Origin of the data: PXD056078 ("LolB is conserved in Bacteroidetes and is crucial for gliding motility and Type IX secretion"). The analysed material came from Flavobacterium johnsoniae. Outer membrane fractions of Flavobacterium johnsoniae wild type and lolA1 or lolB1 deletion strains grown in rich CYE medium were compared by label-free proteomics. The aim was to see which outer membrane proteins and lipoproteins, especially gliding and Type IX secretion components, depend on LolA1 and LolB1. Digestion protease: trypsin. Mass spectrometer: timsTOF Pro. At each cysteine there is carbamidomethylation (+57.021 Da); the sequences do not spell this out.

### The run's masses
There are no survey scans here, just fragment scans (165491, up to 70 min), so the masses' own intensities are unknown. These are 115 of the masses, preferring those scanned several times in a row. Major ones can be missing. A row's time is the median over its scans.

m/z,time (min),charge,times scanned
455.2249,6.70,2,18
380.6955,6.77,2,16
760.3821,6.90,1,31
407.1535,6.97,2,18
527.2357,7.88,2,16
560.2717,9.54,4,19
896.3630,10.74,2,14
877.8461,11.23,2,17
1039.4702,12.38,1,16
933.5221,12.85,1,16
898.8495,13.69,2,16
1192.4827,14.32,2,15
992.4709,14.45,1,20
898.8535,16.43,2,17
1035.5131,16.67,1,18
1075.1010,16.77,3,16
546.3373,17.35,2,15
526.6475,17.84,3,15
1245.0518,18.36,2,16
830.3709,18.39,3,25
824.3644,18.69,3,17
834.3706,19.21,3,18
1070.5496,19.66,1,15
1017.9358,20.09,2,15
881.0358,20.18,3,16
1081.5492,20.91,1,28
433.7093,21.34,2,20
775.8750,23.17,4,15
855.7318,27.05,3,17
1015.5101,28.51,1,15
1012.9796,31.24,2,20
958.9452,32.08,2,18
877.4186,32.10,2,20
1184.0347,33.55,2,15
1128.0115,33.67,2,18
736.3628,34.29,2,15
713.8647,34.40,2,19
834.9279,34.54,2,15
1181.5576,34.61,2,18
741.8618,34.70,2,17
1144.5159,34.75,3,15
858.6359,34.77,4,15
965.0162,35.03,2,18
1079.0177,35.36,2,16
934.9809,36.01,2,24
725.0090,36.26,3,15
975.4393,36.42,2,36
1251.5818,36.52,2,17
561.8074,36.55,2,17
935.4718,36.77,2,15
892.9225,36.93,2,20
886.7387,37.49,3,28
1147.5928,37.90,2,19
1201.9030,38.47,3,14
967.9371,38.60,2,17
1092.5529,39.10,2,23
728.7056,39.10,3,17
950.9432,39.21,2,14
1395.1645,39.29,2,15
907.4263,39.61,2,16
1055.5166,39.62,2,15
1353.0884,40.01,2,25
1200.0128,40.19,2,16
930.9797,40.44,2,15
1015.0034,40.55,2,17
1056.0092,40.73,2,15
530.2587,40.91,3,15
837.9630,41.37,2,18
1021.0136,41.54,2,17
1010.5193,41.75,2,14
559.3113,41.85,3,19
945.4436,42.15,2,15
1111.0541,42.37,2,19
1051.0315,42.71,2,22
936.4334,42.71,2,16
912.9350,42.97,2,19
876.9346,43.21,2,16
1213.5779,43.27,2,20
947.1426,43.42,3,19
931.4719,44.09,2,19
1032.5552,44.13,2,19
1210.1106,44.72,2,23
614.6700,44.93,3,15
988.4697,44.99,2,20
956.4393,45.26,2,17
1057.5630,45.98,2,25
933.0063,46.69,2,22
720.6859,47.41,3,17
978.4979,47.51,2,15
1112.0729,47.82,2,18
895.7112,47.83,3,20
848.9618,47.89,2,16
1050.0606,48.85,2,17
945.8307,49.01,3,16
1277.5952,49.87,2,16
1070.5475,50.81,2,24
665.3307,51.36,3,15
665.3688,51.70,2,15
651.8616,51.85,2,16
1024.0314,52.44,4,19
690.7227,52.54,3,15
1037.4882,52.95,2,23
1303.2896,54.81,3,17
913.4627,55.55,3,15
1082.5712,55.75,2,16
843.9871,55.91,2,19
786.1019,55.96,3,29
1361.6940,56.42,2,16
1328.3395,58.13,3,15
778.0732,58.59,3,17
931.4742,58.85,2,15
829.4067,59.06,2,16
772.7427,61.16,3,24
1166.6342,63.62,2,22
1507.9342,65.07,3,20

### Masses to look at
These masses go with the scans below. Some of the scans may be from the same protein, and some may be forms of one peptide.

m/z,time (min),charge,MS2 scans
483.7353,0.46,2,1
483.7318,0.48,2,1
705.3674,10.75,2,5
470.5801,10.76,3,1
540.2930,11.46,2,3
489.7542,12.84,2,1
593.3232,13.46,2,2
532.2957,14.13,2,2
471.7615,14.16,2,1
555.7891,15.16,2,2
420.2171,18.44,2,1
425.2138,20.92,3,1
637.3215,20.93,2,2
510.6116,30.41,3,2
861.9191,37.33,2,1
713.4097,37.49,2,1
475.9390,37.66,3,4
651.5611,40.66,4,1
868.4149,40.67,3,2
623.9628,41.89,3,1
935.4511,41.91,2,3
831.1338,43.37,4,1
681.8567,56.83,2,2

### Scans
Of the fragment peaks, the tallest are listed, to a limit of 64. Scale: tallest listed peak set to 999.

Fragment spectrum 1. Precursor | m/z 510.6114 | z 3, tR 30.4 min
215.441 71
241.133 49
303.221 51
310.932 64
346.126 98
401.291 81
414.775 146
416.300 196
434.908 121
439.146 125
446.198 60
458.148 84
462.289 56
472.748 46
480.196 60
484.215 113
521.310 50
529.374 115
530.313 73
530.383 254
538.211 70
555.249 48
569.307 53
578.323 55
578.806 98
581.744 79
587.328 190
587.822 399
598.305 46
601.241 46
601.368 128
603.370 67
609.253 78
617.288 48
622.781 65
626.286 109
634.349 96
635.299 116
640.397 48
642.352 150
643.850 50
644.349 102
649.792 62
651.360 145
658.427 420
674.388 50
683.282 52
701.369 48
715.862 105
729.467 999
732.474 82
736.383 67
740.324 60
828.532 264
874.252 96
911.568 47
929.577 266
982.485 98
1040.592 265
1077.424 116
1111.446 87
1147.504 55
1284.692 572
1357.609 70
ID: EVQDETVAEIIRK
Estimated probability: 0.99
Not ruled out: none
Annotated peaks: y3+ 416.300; y4+ 529.374; y5+ 658.427; y6+ 729.467; y7+ 828.532; y7++ 414.775; y8+ 929.577; y10++ 587.328; y11++ 651.360; b5+ 601.241; y8-H2O+ 911.568; y9-NH3++ 521.310; y10-H2O++ 578.323; y10-NH3++ 578.806; y11-NH3+ 1284.692; y11-H2O++ 642.352; DET internal 346.126

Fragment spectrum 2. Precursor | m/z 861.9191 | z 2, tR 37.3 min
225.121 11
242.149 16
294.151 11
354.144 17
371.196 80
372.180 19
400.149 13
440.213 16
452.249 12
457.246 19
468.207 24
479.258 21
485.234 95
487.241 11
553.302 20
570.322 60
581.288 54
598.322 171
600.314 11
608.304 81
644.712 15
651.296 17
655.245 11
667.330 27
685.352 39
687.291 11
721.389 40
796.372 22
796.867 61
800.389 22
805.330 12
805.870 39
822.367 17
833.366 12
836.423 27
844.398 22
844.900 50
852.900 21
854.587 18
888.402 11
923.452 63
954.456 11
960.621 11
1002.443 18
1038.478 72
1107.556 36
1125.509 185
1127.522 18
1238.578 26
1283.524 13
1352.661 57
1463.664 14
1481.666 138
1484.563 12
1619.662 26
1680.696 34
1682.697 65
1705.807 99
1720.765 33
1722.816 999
ID: IQENLSDSDIENAFK
Estimated probability: 0.99
Not ruled out: none
Annotated peaks: y4+ 479.258; y5+ 608.304; y6+ 721.389; y7+ 836.423; y8+ 923.452; y9+ 1038.478; y10+ 1125.509; y11+ 1238.578; y13+ 1481.666; b2+ 242.149; b3+ 371.196; b4+ 485.234; b5+ 598.322; b6+ 685.352; b7+ 800.389; b9+ 1002.443; y13-H2O+ 1463.664; y14-H2O++ 796.372; y14-NH3++ 796.867; b2-NH3+ 225.121; b4-NH3+ 468.207; b5-NH3+ 581.288; b6-H2O+ 667.330; a5+ 570.322; precursor-H2O++ 852.900; precursor+ 1722.816

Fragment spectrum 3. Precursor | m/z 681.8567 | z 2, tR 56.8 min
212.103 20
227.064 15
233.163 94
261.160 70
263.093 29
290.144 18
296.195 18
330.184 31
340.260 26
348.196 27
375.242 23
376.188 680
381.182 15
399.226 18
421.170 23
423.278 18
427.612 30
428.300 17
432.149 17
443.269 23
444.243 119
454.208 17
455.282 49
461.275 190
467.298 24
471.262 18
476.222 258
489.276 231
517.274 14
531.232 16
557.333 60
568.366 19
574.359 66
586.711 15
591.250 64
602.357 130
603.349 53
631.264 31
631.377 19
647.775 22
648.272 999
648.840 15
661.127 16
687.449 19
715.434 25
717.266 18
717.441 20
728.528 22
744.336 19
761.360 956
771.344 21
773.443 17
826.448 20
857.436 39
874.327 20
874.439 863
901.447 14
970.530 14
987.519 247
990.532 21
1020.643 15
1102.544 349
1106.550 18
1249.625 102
ID: LFDILIGDWDR
Estimated probability: 0.99
Not ruled out: none
Annotated peaks: y2+ 290.144; y3+ 476.222; y4+ 591.250; y5+ 648.272; y6+ 761.360; y6++ 381.182; y7+ 874.439; y8+ 987.519; y9+ 1102.544; y10+ 1249.625; b2+ 261.160; b3+ 376.188; b4+ 489.276; b5+ 602.357; b6+ 715.434; y6-NH3+ 744.336; b4-H2O+ 471.262; a2+ 233.163; a3+ 348.196; a4+ 461.275; a5+ 574.359; ILI internal 340.260; LIGD internal 399.226; DILI internal 455.282

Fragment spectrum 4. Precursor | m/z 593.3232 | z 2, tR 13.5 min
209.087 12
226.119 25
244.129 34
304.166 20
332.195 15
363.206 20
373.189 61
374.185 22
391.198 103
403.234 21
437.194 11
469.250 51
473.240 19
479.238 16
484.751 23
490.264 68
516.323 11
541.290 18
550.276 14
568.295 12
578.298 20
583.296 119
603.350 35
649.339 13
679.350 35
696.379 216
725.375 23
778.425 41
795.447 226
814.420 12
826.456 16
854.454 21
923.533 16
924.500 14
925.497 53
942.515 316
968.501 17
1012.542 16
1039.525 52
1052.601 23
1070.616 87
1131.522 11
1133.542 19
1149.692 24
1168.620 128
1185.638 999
ID: DKFVLNHNAK
Estimated probability: 0.99
Not ruled out: none
Annotated peaks: y3+ 332.195; y4+ 469.250; y5+ 583.296; y6+ 696.379; y7+ 795.447; y8+ 942.515; y9+ 1070.616; b2+ 244.129; b3+ 391.198; b4+ 490.264; b5+ 603.350; b7+ 854.454; b8+ 968.501; b8++ 484.751; b9+ 1039.525; y6-NH3+ 679.350; y7-NH3+ 778.425; y8-NH3+ 925.497; b2-H2O+ 226.119; b3-H2O+ 373.189; b4-NH3+ 473.240; a3+ 363.206; a7+ 826.456; precursor+ 1185.638; LNHN internal 479.238

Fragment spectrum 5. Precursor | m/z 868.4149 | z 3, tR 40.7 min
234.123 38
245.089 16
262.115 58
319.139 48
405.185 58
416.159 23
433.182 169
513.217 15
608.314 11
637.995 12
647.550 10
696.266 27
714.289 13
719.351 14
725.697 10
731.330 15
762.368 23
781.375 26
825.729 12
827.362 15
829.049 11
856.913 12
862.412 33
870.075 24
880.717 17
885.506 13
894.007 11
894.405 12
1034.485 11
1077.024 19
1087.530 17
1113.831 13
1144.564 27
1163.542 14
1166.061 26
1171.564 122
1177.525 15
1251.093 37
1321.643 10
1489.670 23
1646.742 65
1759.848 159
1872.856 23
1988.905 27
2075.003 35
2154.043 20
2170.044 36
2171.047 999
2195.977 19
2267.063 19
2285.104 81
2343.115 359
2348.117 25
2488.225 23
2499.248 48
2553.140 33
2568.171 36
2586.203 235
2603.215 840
ID: NFGNPSNIIGTDDMMLNLHKDEK
Estimated probability: 0.60
Not ruled out: something unlisted (prob. 0.40)
Annotated peaks: y14+ 1646.742; y15+ 1759.848; y19+ 2171.047; y20+ 2285.104; y20+++ 762.368; y21++ 1171.564; y21+++ 781.375; b2+ 262.115; b3+ 319.139; b4+ 433.182; y19-NH3+ 2154.043; y19-H2O++ 1077.024; y20-H2O+ 2267.063; b2-NH3+ 245.089; b4-NH3+ 416.159; b5-NH3+ 513.217; b7-NH3+ 714.289; b8-NH3+ 827.362; b19-NH3++ 1034.485; a2+ 234.123; a4+ 405.185; precursor-H2O+++ 862.412; precursor+ 2603.215

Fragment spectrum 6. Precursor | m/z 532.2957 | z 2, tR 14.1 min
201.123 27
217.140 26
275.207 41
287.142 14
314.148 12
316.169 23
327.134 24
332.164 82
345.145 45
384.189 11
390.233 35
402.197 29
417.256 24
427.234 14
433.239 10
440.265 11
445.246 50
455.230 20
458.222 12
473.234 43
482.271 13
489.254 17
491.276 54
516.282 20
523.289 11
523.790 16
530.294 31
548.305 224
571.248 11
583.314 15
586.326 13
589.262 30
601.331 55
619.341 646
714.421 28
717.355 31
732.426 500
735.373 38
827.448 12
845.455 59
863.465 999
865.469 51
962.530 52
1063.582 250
ID: TVMIAGTDKK
Estimated probability: 0.99
Not ruled out: none
Annotated peaks: y2+ 275.207; y3+ 390.233; y4+ 491.276; y5+ 548.305; y6+ 619.341; y7+ 732.426; y8+ 863.465; y9+ 962.530; b2+ 201.123; b3+ 332.164; b4+ 445.246; b5+ 516.282; y5-H2O+ 530.294; y6-H2O+ 601.331; y7-H2O+ 714.421; y8-H2O+ 845.455; b3-H2O+ 314.148; b4-H2O+ 427.234; precursor-H2O++ 523.289; precursor+ 1063.582; MIA internal 316.169; GTDK internal 402.197

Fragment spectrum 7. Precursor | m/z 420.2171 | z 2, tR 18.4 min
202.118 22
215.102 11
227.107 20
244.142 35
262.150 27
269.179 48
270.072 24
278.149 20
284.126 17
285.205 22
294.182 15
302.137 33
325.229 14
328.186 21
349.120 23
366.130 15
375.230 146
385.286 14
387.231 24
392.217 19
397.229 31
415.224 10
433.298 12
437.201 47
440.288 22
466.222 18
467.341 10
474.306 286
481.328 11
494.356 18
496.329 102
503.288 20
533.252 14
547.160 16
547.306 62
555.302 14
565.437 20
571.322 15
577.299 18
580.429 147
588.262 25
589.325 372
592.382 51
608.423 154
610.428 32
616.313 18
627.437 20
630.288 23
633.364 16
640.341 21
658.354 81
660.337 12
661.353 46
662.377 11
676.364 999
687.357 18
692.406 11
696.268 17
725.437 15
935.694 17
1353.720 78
ID: YSDVLSR
Estimated probability: 0.99
Not ruled out: none
Annotated peaks: y2+ 262.150; y3+ 375.230; y4+ 474.306; y5+ 589.325; y6+ 676.364; b3+ 366.130; y2-H2O+ 244.142; y5-H2O+ 571.322; y6-H2O+ 658.354; DV internal 215.102; SDV-H2O internal 284.126; SDV internal 302.137; DVL internal 328.186

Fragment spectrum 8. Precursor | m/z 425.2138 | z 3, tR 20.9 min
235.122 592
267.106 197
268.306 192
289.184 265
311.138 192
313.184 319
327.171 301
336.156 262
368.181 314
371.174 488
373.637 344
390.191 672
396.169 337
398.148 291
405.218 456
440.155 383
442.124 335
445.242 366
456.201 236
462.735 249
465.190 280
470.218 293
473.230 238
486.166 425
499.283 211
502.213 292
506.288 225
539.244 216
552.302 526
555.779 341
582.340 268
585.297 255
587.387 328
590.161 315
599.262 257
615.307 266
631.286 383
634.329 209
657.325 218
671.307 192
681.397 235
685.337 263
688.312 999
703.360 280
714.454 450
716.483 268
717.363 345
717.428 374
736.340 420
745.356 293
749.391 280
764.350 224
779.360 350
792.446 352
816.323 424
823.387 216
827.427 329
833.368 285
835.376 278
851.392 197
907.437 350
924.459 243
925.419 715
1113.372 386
ID: YSVDEKEYIK
Estimated probability: 0.90
Not ruled out: none
Annotated peaks: y4+ 552.302; y6++ 405.218; y7+ 924.459; y7++ 462.735; y9++ 555.779; b4+ 465.190; b7+ 851.392; y7-NH3+ 907.437; b7-H2O+ 833.368

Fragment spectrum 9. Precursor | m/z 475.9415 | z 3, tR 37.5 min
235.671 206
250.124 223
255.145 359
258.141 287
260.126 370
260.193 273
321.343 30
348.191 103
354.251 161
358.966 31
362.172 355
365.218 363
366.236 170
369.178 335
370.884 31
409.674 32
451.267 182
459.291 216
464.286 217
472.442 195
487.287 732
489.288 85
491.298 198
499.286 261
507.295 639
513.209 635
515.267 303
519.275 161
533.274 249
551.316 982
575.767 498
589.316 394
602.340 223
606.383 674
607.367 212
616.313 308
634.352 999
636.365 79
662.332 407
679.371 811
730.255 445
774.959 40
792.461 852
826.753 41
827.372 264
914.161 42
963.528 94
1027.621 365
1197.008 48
ID: KSATVFLQSVAFK
Estimated probability: 0.99
Not ruled out: none
Annotated peaks: y3+ 365.218; y4+ 464.286; y5+ 551.316; y6+ 679.371; y7+ 792.461; b5+ 487.287; b6+ 634.352; y3-NH3+ 348.191; a5+ 459.291; SAT internal 260.126

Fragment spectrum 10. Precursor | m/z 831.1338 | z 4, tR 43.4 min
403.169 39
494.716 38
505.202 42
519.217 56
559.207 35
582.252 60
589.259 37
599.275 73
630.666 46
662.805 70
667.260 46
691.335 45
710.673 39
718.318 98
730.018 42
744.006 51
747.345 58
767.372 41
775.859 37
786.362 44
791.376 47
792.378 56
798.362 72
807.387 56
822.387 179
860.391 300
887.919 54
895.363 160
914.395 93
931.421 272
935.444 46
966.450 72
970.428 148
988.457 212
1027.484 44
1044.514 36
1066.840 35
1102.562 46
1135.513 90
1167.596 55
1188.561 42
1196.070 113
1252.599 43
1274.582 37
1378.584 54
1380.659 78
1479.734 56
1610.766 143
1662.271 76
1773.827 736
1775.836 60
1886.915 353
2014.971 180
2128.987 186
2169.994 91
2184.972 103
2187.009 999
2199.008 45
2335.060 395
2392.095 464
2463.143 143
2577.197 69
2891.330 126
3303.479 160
ID: QNGLGEFNAGFGDQLYMVEERPADNHLDGK
Estimated probability: 0.99
Not ruled out: none
Annotated peaks: y7+ 798.362; y9+ 966.450; y12+ 1380.659; y13+ 1479.734; y14+ 1610.766; y15+ 1773.827; y16+ 1886.915; y17+ 2014.971; y18+++ 710.673; y19+ 2187.009; y21++ 1196.070; y26+++ 970.428; b6+ 599.275; b8+ 860.391; b9+ 931.421; b10+ 988.457; b11+ 1135.513; y16-NH3++ 935.444; y19-NH3+ 2169.994; y26-H2O+ 2891.330; b6-NH3+ 582.252; b9-NH3+ 914.395

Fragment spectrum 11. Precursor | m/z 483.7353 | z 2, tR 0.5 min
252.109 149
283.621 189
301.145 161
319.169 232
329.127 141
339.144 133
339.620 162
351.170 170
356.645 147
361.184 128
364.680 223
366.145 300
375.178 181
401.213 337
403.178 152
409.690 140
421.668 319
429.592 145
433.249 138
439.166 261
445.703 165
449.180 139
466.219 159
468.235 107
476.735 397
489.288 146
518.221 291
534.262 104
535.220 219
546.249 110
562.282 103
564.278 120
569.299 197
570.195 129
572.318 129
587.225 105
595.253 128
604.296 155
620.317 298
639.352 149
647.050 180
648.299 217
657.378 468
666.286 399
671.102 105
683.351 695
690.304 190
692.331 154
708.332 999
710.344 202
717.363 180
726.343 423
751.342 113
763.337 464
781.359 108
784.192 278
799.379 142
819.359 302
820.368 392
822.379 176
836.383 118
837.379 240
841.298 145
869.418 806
ID: PADNHLDGK
Estimated probability: 0.99
Not ruled out: none
Annotated peaks: y5+ 569.299; y6+ 683.351; y8+ 869.418; b5+ 535.220; b6+ 648.299; b7+ 763.337; b8+ 820.368; y3-H2O+ 301.145; y7-NH3+ 781.359; a6+ 620.317

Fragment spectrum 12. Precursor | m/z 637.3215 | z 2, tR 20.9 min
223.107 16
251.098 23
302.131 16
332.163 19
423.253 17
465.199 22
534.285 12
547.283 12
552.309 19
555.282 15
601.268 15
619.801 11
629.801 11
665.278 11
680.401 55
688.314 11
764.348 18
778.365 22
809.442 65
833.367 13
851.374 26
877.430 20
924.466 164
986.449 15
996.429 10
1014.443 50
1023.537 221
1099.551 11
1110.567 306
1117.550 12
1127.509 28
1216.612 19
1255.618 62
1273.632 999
Same neutral mass as scan 8, in a different charge state and at about the same time. Shared peaks include scan 8's b4+, b7+, y4+ and y7+.
ID: YSVDEKEYIK
Estimated probability: 0.99
Not ruled out: none
Annotated peaks: y3+ 423.253; y4+ 552.309; y5+ 680.401; y6+ 809.442; y7+ 924.466; y8+ 1023.537; y9+ 1110.567; b2+ 251.098; b4+ 465.199; b7+ 851.374; b8+ 1014.443; b9+ 1127.509; y4-H2O+ 534.285; y9-NH3++ 547.283; b3-H2O+ 332.163; b7-H2O+ 833.367; b8-H2O+ 996.429; a2+ 223.107; a8+ 986.449; precursor+ 1273.632

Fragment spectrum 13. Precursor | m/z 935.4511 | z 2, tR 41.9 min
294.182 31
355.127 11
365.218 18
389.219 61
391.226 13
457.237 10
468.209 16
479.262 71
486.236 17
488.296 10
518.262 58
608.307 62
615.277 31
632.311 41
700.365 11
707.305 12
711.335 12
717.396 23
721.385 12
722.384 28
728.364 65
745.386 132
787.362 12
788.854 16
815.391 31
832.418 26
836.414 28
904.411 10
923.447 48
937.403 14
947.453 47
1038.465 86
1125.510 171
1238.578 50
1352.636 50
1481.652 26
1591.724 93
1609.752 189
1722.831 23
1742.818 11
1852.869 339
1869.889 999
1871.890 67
Compared with scan 2, the neutral mass is about 147.06 Da heavier. Shared peaks include that scan's y5+, y6+, y7+, y8+, y9+, y10+, y11+ and y13+. Shifted by that mass: scan 2's b2+ to 389.219 (b3+ here), b3+ to 518.262 (b4+ here), b4+ to 632.311 (b5+ here), b5+ to 745.386 (b6+ here), b6+ to 832.418 (b7+ here).
ID: FIQENLSDSDIENAFK
Estimated probability: 0.99
Not ruled out: none
Annotated peaks: y2+ 294.182; y3+ 365.218; y4+ 479.262; y5+ 608.307; y6+ 721.385; y7+ 836.414; y8+ 923.447; y9+ 1038.465; y10+ 1125.510; y11+ 1238.578; y12+ 1352.636; y13+ 1481.652; y14+ 1609.752; y15+ 1722.831; b3+ 389.219; b4+ 518.262; b5+ 632.311; b6+ 745.386; b7+ 832.418; b8+ 947.453; y14-H2O+ 1591.724; b5-NH3+ 615.277; b6-NH3+ 728.364; b7-NH3+ 815.391; a6+ 717.396; precursor+ 1869.889

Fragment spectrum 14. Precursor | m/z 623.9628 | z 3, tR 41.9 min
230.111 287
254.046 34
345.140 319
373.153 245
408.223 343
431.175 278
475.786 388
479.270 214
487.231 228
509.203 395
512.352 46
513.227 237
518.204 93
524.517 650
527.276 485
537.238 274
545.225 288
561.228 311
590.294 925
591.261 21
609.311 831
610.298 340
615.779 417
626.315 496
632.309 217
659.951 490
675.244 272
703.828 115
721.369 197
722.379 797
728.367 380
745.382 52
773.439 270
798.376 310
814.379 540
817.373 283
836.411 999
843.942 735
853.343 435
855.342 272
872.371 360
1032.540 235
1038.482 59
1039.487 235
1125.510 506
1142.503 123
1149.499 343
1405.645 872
The same neutral mass as scan 13, in a different charge state and at about the same time. Shared peaks include that scan's b5+, b6+, y4+, y7+, y9+ and y10+.
ID: FIQENLSDSDIENAFK
Estimated probability: 0.90
Not ruled out: none
Annotated peaks: y4+ 479.270; y7+ 836.411; y9+ 1038.482; y10+ 1125.510; b5+ 632.309; b6+ 745.382; b10+ 1149.499; y5-H2O+ 590.294; b6-NH3+ 728.367

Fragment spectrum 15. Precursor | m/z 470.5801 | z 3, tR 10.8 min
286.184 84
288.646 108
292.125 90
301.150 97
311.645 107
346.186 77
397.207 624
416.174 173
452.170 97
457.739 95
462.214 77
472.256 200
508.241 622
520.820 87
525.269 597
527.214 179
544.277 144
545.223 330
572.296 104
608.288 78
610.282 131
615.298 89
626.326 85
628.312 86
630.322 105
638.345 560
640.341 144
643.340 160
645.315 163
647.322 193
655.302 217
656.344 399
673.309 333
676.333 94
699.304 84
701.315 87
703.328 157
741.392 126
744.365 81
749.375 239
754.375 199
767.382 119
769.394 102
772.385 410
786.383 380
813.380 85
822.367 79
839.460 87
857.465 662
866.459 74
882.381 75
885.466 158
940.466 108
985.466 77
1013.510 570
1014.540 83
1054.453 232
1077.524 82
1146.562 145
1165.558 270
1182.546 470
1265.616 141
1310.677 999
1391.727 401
ID: VKKDGDELQYSK
Estimated probability: 0.99
Not ruled out: none
Annotated peaks: y3+ 397.207; y4+ 525.269; y5+ 638.345; y6+ 767.382; y9+ 1054.453; y10+ 1182.546; y11+ 1310.677; b6+ 643.340; b7+ 772.385; b8+ 885.466; b9+ 1013.510; y4-NH3+ 508.241; y6-H2O+ 749.375; y10-NH3+ 1165.558; y11-NH3++ 647.322; b6-NH3+ 626.326; b7-H2O+ 754.375; a8+ 857.465; KDG internal 301.150; KDGD internal 416.174

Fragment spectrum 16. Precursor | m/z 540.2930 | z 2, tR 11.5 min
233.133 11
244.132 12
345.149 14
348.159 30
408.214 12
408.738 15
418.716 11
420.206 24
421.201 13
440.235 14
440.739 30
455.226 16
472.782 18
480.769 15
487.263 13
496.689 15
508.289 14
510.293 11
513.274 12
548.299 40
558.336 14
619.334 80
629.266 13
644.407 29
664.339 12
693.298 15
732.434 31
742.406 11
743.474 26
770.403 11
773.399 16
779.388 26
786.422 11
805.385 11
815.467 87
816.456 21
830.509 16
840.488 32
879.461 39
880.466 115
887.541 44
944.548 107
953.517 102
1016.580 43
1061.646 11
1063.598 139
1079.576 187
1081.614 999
Compared with scan 6, the neutral mass is about 15.99 Da heavier. Shared peaks include that scan's y5+, y6+ and y7+. Moved by the same mass: that scan's b3+ to 348.159, y8+ to 879.461.
ID: TVM[Oxidation]IAGTDKK
Estimated probability: 0.90
Not ruled out: none
Annotated peaks: y5+ 548.299; y6+ 619.334; y7+ 732.434; y8+ 879.461; y8++ 440.235; b3+ 348.159; b8+ 805.385; y8-CH4SO+ 815.467; y9-H2O++ 480.769; precursor+ 1079.576

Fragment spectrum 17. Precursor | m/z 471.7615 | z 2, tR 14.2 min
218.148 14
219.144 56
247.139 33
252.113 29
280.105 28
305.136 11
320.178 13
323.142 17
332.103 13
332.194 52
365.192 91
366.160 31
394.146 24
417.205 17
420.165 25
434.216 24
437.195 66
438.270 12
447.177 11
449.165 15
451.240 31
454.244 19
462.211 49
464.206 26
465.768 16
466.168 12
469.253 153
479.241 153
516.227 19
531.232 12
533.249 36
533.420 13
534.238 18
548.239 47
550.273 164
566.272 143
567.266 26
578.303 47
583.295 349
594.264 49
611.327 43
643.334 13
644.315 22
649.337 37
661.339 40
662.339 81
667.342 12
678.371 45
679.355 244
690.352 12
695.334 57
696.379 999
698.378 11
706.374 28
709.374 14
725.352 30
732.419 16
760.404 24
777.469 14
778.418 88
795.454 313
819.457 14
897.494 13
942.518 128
Against scan 4, the neutral mass is about 243.12 Da lighter. Shared peaks include scan 4's y3+, y4+, y5+, y6+ and y7+. Moved by the same mass: scan 4's b7+ to 611.327 (b5+ here).
ID: FVLNHNAK
Estimated probability: 0.99
Not ruled out: none
Annotated peaks: y2+ 218.148; y3+ 332.194; y4+ 469.253; y5+ 583.295; y6+ 696.379; y7+ 795.454; b5+ 611.327; y4-H2O+ 451.240; y5-NH3+ 566.272; y6-NH3+ 679.355; y7-NH3+ 778.418; precursor+ 942.518; LNH internal 365.192

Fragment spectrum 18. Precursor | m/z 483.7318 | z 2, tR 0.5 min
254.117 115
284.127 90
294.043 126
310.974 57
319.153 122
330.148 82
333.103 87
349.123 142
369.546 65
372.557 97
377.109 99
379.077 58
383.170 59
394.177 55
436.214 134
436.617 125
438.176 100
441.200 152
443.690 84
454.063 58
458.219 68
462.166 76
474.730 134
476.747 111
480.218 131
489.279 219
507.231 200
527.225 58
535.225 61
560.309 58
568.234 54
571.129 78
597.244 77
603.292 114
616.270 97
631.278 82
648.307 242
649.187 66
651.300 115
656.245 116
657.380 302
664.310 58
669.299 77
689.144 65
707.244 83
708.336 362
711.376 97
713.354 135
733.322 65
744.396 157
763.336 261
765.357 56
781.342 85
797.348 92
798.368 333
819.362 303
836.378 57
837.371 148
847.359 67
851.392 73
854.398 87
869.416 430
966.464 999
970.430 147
The same precursor as scan 11 and at about the same time. Recurring here: scan 11's b5+, b6+, b7+ and y8+.
ID: PADNHLDGK
Estimated probability: 0.99
Not ruled out: none
Annotated peaks: y7+ 798.368; y8+ 869.416; b3+ 284.127; b5+ 535.225; b6+ 648.307; b7+ 763.336; y7-NH3+ 781.342; y8-H2O+ 851.392; b6-NH3+ 631.278; a5+ 507.231; precursor-H2O++ 474.730; precursor+ 966.464; ADNH internal 438.176; DNHL internal 480.218

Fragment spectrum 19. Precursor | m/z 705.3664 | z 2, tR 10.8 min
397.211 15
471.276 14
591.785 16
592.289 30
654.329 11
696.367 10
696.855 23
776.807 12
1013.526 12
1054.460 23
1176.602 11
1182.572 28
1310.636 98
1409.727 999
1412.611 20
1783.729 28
The same neutral mass as scan 15, at another charge and at about the same time. Shared peaks include that scan's b9+, y3+, y9+ and y10+.
ID: VKKDGDELQYSK
Estimated probability: 0.90
Not ruled out: none
Annotated peaks: y3+ 397.211; y9+ 1054.460; y10+ 1182.572; y10++ 591.785; y11+ 1310.636; b9+ 1013.526; b10+ 1176.602; precursor-H2O++ 696.367; precursor-NH3++ 696.855; precursor+ 1409.727

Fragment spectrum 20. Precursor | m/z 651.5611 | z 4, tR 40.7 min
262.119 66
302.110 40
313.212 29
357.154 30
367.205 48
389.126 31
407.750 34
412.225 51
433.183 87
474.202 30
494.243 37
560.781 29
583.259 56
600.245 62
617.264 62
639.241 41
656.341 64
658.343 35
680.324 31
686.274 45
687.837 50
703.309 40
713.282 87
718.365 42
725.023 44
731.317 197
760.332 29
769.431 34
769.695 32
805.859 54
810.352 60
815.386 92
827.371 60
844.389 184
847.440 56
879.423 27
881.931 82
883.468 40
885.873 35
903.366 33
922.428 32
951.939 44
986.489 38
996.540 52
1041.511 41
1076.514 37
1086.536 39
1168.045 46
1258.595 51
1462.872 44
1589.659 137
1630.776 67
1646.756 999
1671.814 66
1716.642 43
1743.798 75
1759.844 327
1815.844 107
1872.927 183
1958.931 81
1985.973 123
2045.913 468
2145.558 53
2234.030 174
ID: NFGNPSNIIGTDDMMLNLHKDEK
Estimated probability: 0.90
Not ruled out: none
Annotated peaks: y5+ 656.341; y6+ 769.431; y7+ 883.468; y8+ 996.540; y14+ 1646.756; y15+ 1759.844; y16+ 1872.927; b2+ 262.119; b4+ 433.183; b6+ 617.264; b7+ 731.317; b8+ 844.389; b3-NH3+ 302.110; b6-NH3+ 600.245; b8-NH3+ 827.371; b15-H2O+ 1589.659

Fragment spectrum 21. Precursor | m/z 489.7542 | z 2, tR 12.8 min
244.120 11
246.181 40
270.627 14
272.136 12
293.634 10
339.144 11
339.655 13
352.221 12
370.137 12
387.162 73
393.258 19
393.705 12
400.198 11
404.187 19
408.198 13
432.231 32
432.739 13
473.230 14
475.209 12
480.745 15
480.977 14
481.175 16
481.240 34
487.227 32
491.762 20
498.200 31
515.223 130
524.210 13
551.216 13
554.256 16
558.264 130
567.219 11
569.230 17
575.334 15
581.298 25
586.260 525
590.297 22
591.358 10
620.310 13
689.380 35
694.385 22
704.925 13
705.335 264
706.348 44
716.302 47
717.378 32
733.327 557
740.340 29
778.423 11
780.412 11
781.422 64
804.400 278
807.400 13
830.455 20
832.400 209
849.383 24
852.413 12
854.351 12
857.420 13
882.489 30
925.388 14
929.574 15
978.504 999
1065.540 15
ID: DRDQAFVK
Estimated probability: 0.99
Not ruled out: none
Annotated peaks: y2+ 246.181; b2+ 272.136; b3+ 387.162; b4+ 515.223; b5+ 586.260; b5++ 293.634; b6+ 733.327; b7+ 832.400; b3-NH3+ 370.137; b4-NH3+ 498.200; b5-NH3+ 569.230; b6-NH3+ 716.302; a4+ 487.227; a5+ 558.264; a6+ 705.335; a7+ 804.400; precursor-H2O++ 480.745; precursor-NH3++ 481.240; precursor+ 978.504; RDQ internal 400.198

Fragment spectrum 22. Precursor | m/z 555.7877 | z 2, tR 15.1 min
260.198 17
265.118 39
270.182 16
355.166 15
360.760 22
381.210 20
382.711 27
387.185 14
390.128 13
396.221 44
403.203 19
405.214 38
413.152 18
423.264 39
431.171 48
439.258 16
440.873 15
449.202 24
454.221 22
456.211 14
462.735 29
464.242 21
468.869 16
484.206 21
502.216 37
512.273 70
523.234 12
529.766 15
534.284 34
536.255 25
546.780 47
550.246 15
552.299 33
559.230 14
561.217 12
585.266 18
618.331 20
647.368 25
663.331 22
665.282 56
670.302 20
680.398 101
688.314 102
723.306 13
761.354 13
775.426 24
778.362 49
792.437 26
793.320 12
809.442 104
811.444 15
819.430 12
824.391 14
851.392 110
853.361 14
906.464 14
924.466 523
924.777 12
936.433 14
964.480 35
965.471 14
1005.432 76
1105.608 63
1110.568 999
Against scan 8, the neutral mass is about 163.06 Da lighter. Shared peaks include that scan's y4+, y7+ and y7++.
ID: SVDEKEYIK
Estimated probability: 0.99
Not ruled out: none
Annotated peaks: y2+ 260.198; y3+ 423.264; y4+ 552.299; y5+ 680.398; y6+ 809.442; y7+ 924.466; y7++ 462.735; y8++ 512.273; b4+ 431.171; b6+ 688.314; b7+ 851.392; b8+ 964.480; y4-H2O+ 534.284; y6-H2O++ 396.221; y7-H2O+ 906.464; y7-NH3++ 454.221; b6-H2O+ 670.302; precursor-H2O++ 546.780; precursor+ 1110.568; EKE internal 387.185; DEKE internal 502.216

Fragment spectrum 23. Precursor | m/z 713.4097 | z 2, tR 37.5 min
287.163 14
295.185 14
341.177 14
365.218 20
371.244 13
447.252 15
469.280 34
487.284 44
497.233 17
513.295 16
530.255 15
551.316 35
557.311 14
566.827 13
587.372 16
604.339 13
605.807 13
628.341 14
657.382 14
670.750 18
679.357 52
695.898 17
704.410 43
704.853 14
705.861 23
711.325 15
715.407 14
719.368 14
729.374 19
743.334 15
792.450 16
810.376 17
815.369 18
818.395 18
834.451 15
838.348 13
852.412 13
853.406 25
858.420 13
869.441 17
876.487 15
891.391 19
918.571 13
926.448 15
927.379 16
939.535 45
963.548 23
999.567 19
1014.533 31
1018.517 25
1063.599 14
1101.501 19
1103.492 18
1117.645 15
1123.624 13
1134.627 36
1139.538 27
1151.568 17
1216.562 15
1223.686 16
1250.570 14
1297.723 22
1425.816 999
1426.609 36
The same neutral mass as scan 9, in a different charge state and at about the same time. Recurring here: scan 9's b5+, y3+, y5+ and y7+.
ID: KSATVFLQSVAFK
Estimated probability: 0.90
Not ruled out: none
Annotated peaks: y3+ 365.218; y5+ 551.316; y7+ 792.450; y8+ 939.535; y12+ 1297.723; b5+ 487.284; b11++ 566.827; y4-NH3+ 447.252; b5-H2O+ 469.280; precursor-H2O++ 704.410; precursor+ 1425.816

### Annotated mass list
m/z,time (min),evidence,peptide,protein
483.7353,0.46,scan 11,PADNHLDGK,Metallophosphoesterase (A5FA43)
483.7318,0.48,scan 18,PADNHLDGK,Metallophosphoesterase (A5FA43)
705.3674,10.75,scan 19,VKKDGDELQYSK,Metallophosphoesterase (A5FA43)
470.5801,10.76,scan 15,VKKDGDELQYSK,Metallophosphoesterase (A5FA43)
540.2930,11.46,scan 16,TVM[Oxidation]IAGTDKK,Metallophosphoesterase (A5FA43)
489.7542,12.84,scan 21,DRDQAFVK,Metallophosphoesterase (A5FA43)
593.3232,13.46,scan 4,DKFVLNHNAK,Metallophosphoesterase (A5FA43)
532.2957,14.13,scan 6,TVMIAGTDKK,Metallophosphoesterase (A5FA43)
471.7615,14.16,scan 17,FVLNHNAK,Metallophosphoesterase (A5FA43)
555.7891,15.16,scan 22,SVDEKEYIK,Metallophosphoesterase (A5FA43)
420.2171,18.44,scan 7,YSDVLSR,Metallophosphoesterase (A5FA43)
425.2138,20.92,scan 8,YSVDEKEYIK,Metallophosphoesterase (A5FA43)
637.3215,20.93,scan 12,YSVDEKEYIK,Metallophosphoesterase (A5FA43)
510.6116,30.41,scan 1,EVQDETVAEIIRK,Metallophosphoesterase (A5FA43)
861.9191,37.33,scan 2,IQENLSDSDIENAFK,Metallophosphoesterase (A5FA43)
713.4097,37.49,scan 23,KSATVFLQSVAFK,Metallophosphoesterase (A5FA43)
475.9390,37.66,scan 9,KSATVFLQSVAFK,Metallophosphoesterase (A5FA43)
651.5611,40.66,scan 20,NFGNPSNIIGTDDMMLNLHKDEK,Metallophosphoesterase (A5FA43)
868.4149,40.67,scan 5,NFGNPSNIIGTDDMMLNLHKDEK (uncertain),"Metallophosphoesterase (A5FA43), if the peptide is right"
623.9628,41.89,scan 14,FIQENLSDSDIENAFK,Metallophosphoesterase (A5FA43)
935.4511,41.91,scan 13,FIQENLSDSDIENAFK,Metallophosphoesterase (A5FA43)
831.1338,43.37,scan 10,QNGLGEFNAGFGDQLYMVEERPADNHLDGK,Metallophosphoesterase (A5FA43)
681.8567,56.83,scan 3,LFDILIGDWDR,Metallophosphoesterase (A5FA43)

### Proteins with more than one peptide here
- Scans 1, 2, 3, 4, 6, 7, 8, 9, 10, 11, 12, 13, 14, 15, 16, 17, 18, 19, 20, 21, 22 and 23: 16 peptides of Metallophosphoesterase (Fjoh_4929, A5FA43). These scans cover residues 483-495, 549-611, 614-624, 648-655, 712-727, 732-744, 759-785 and 795-806 of its 1243 residues. Scan 5 may belong here too.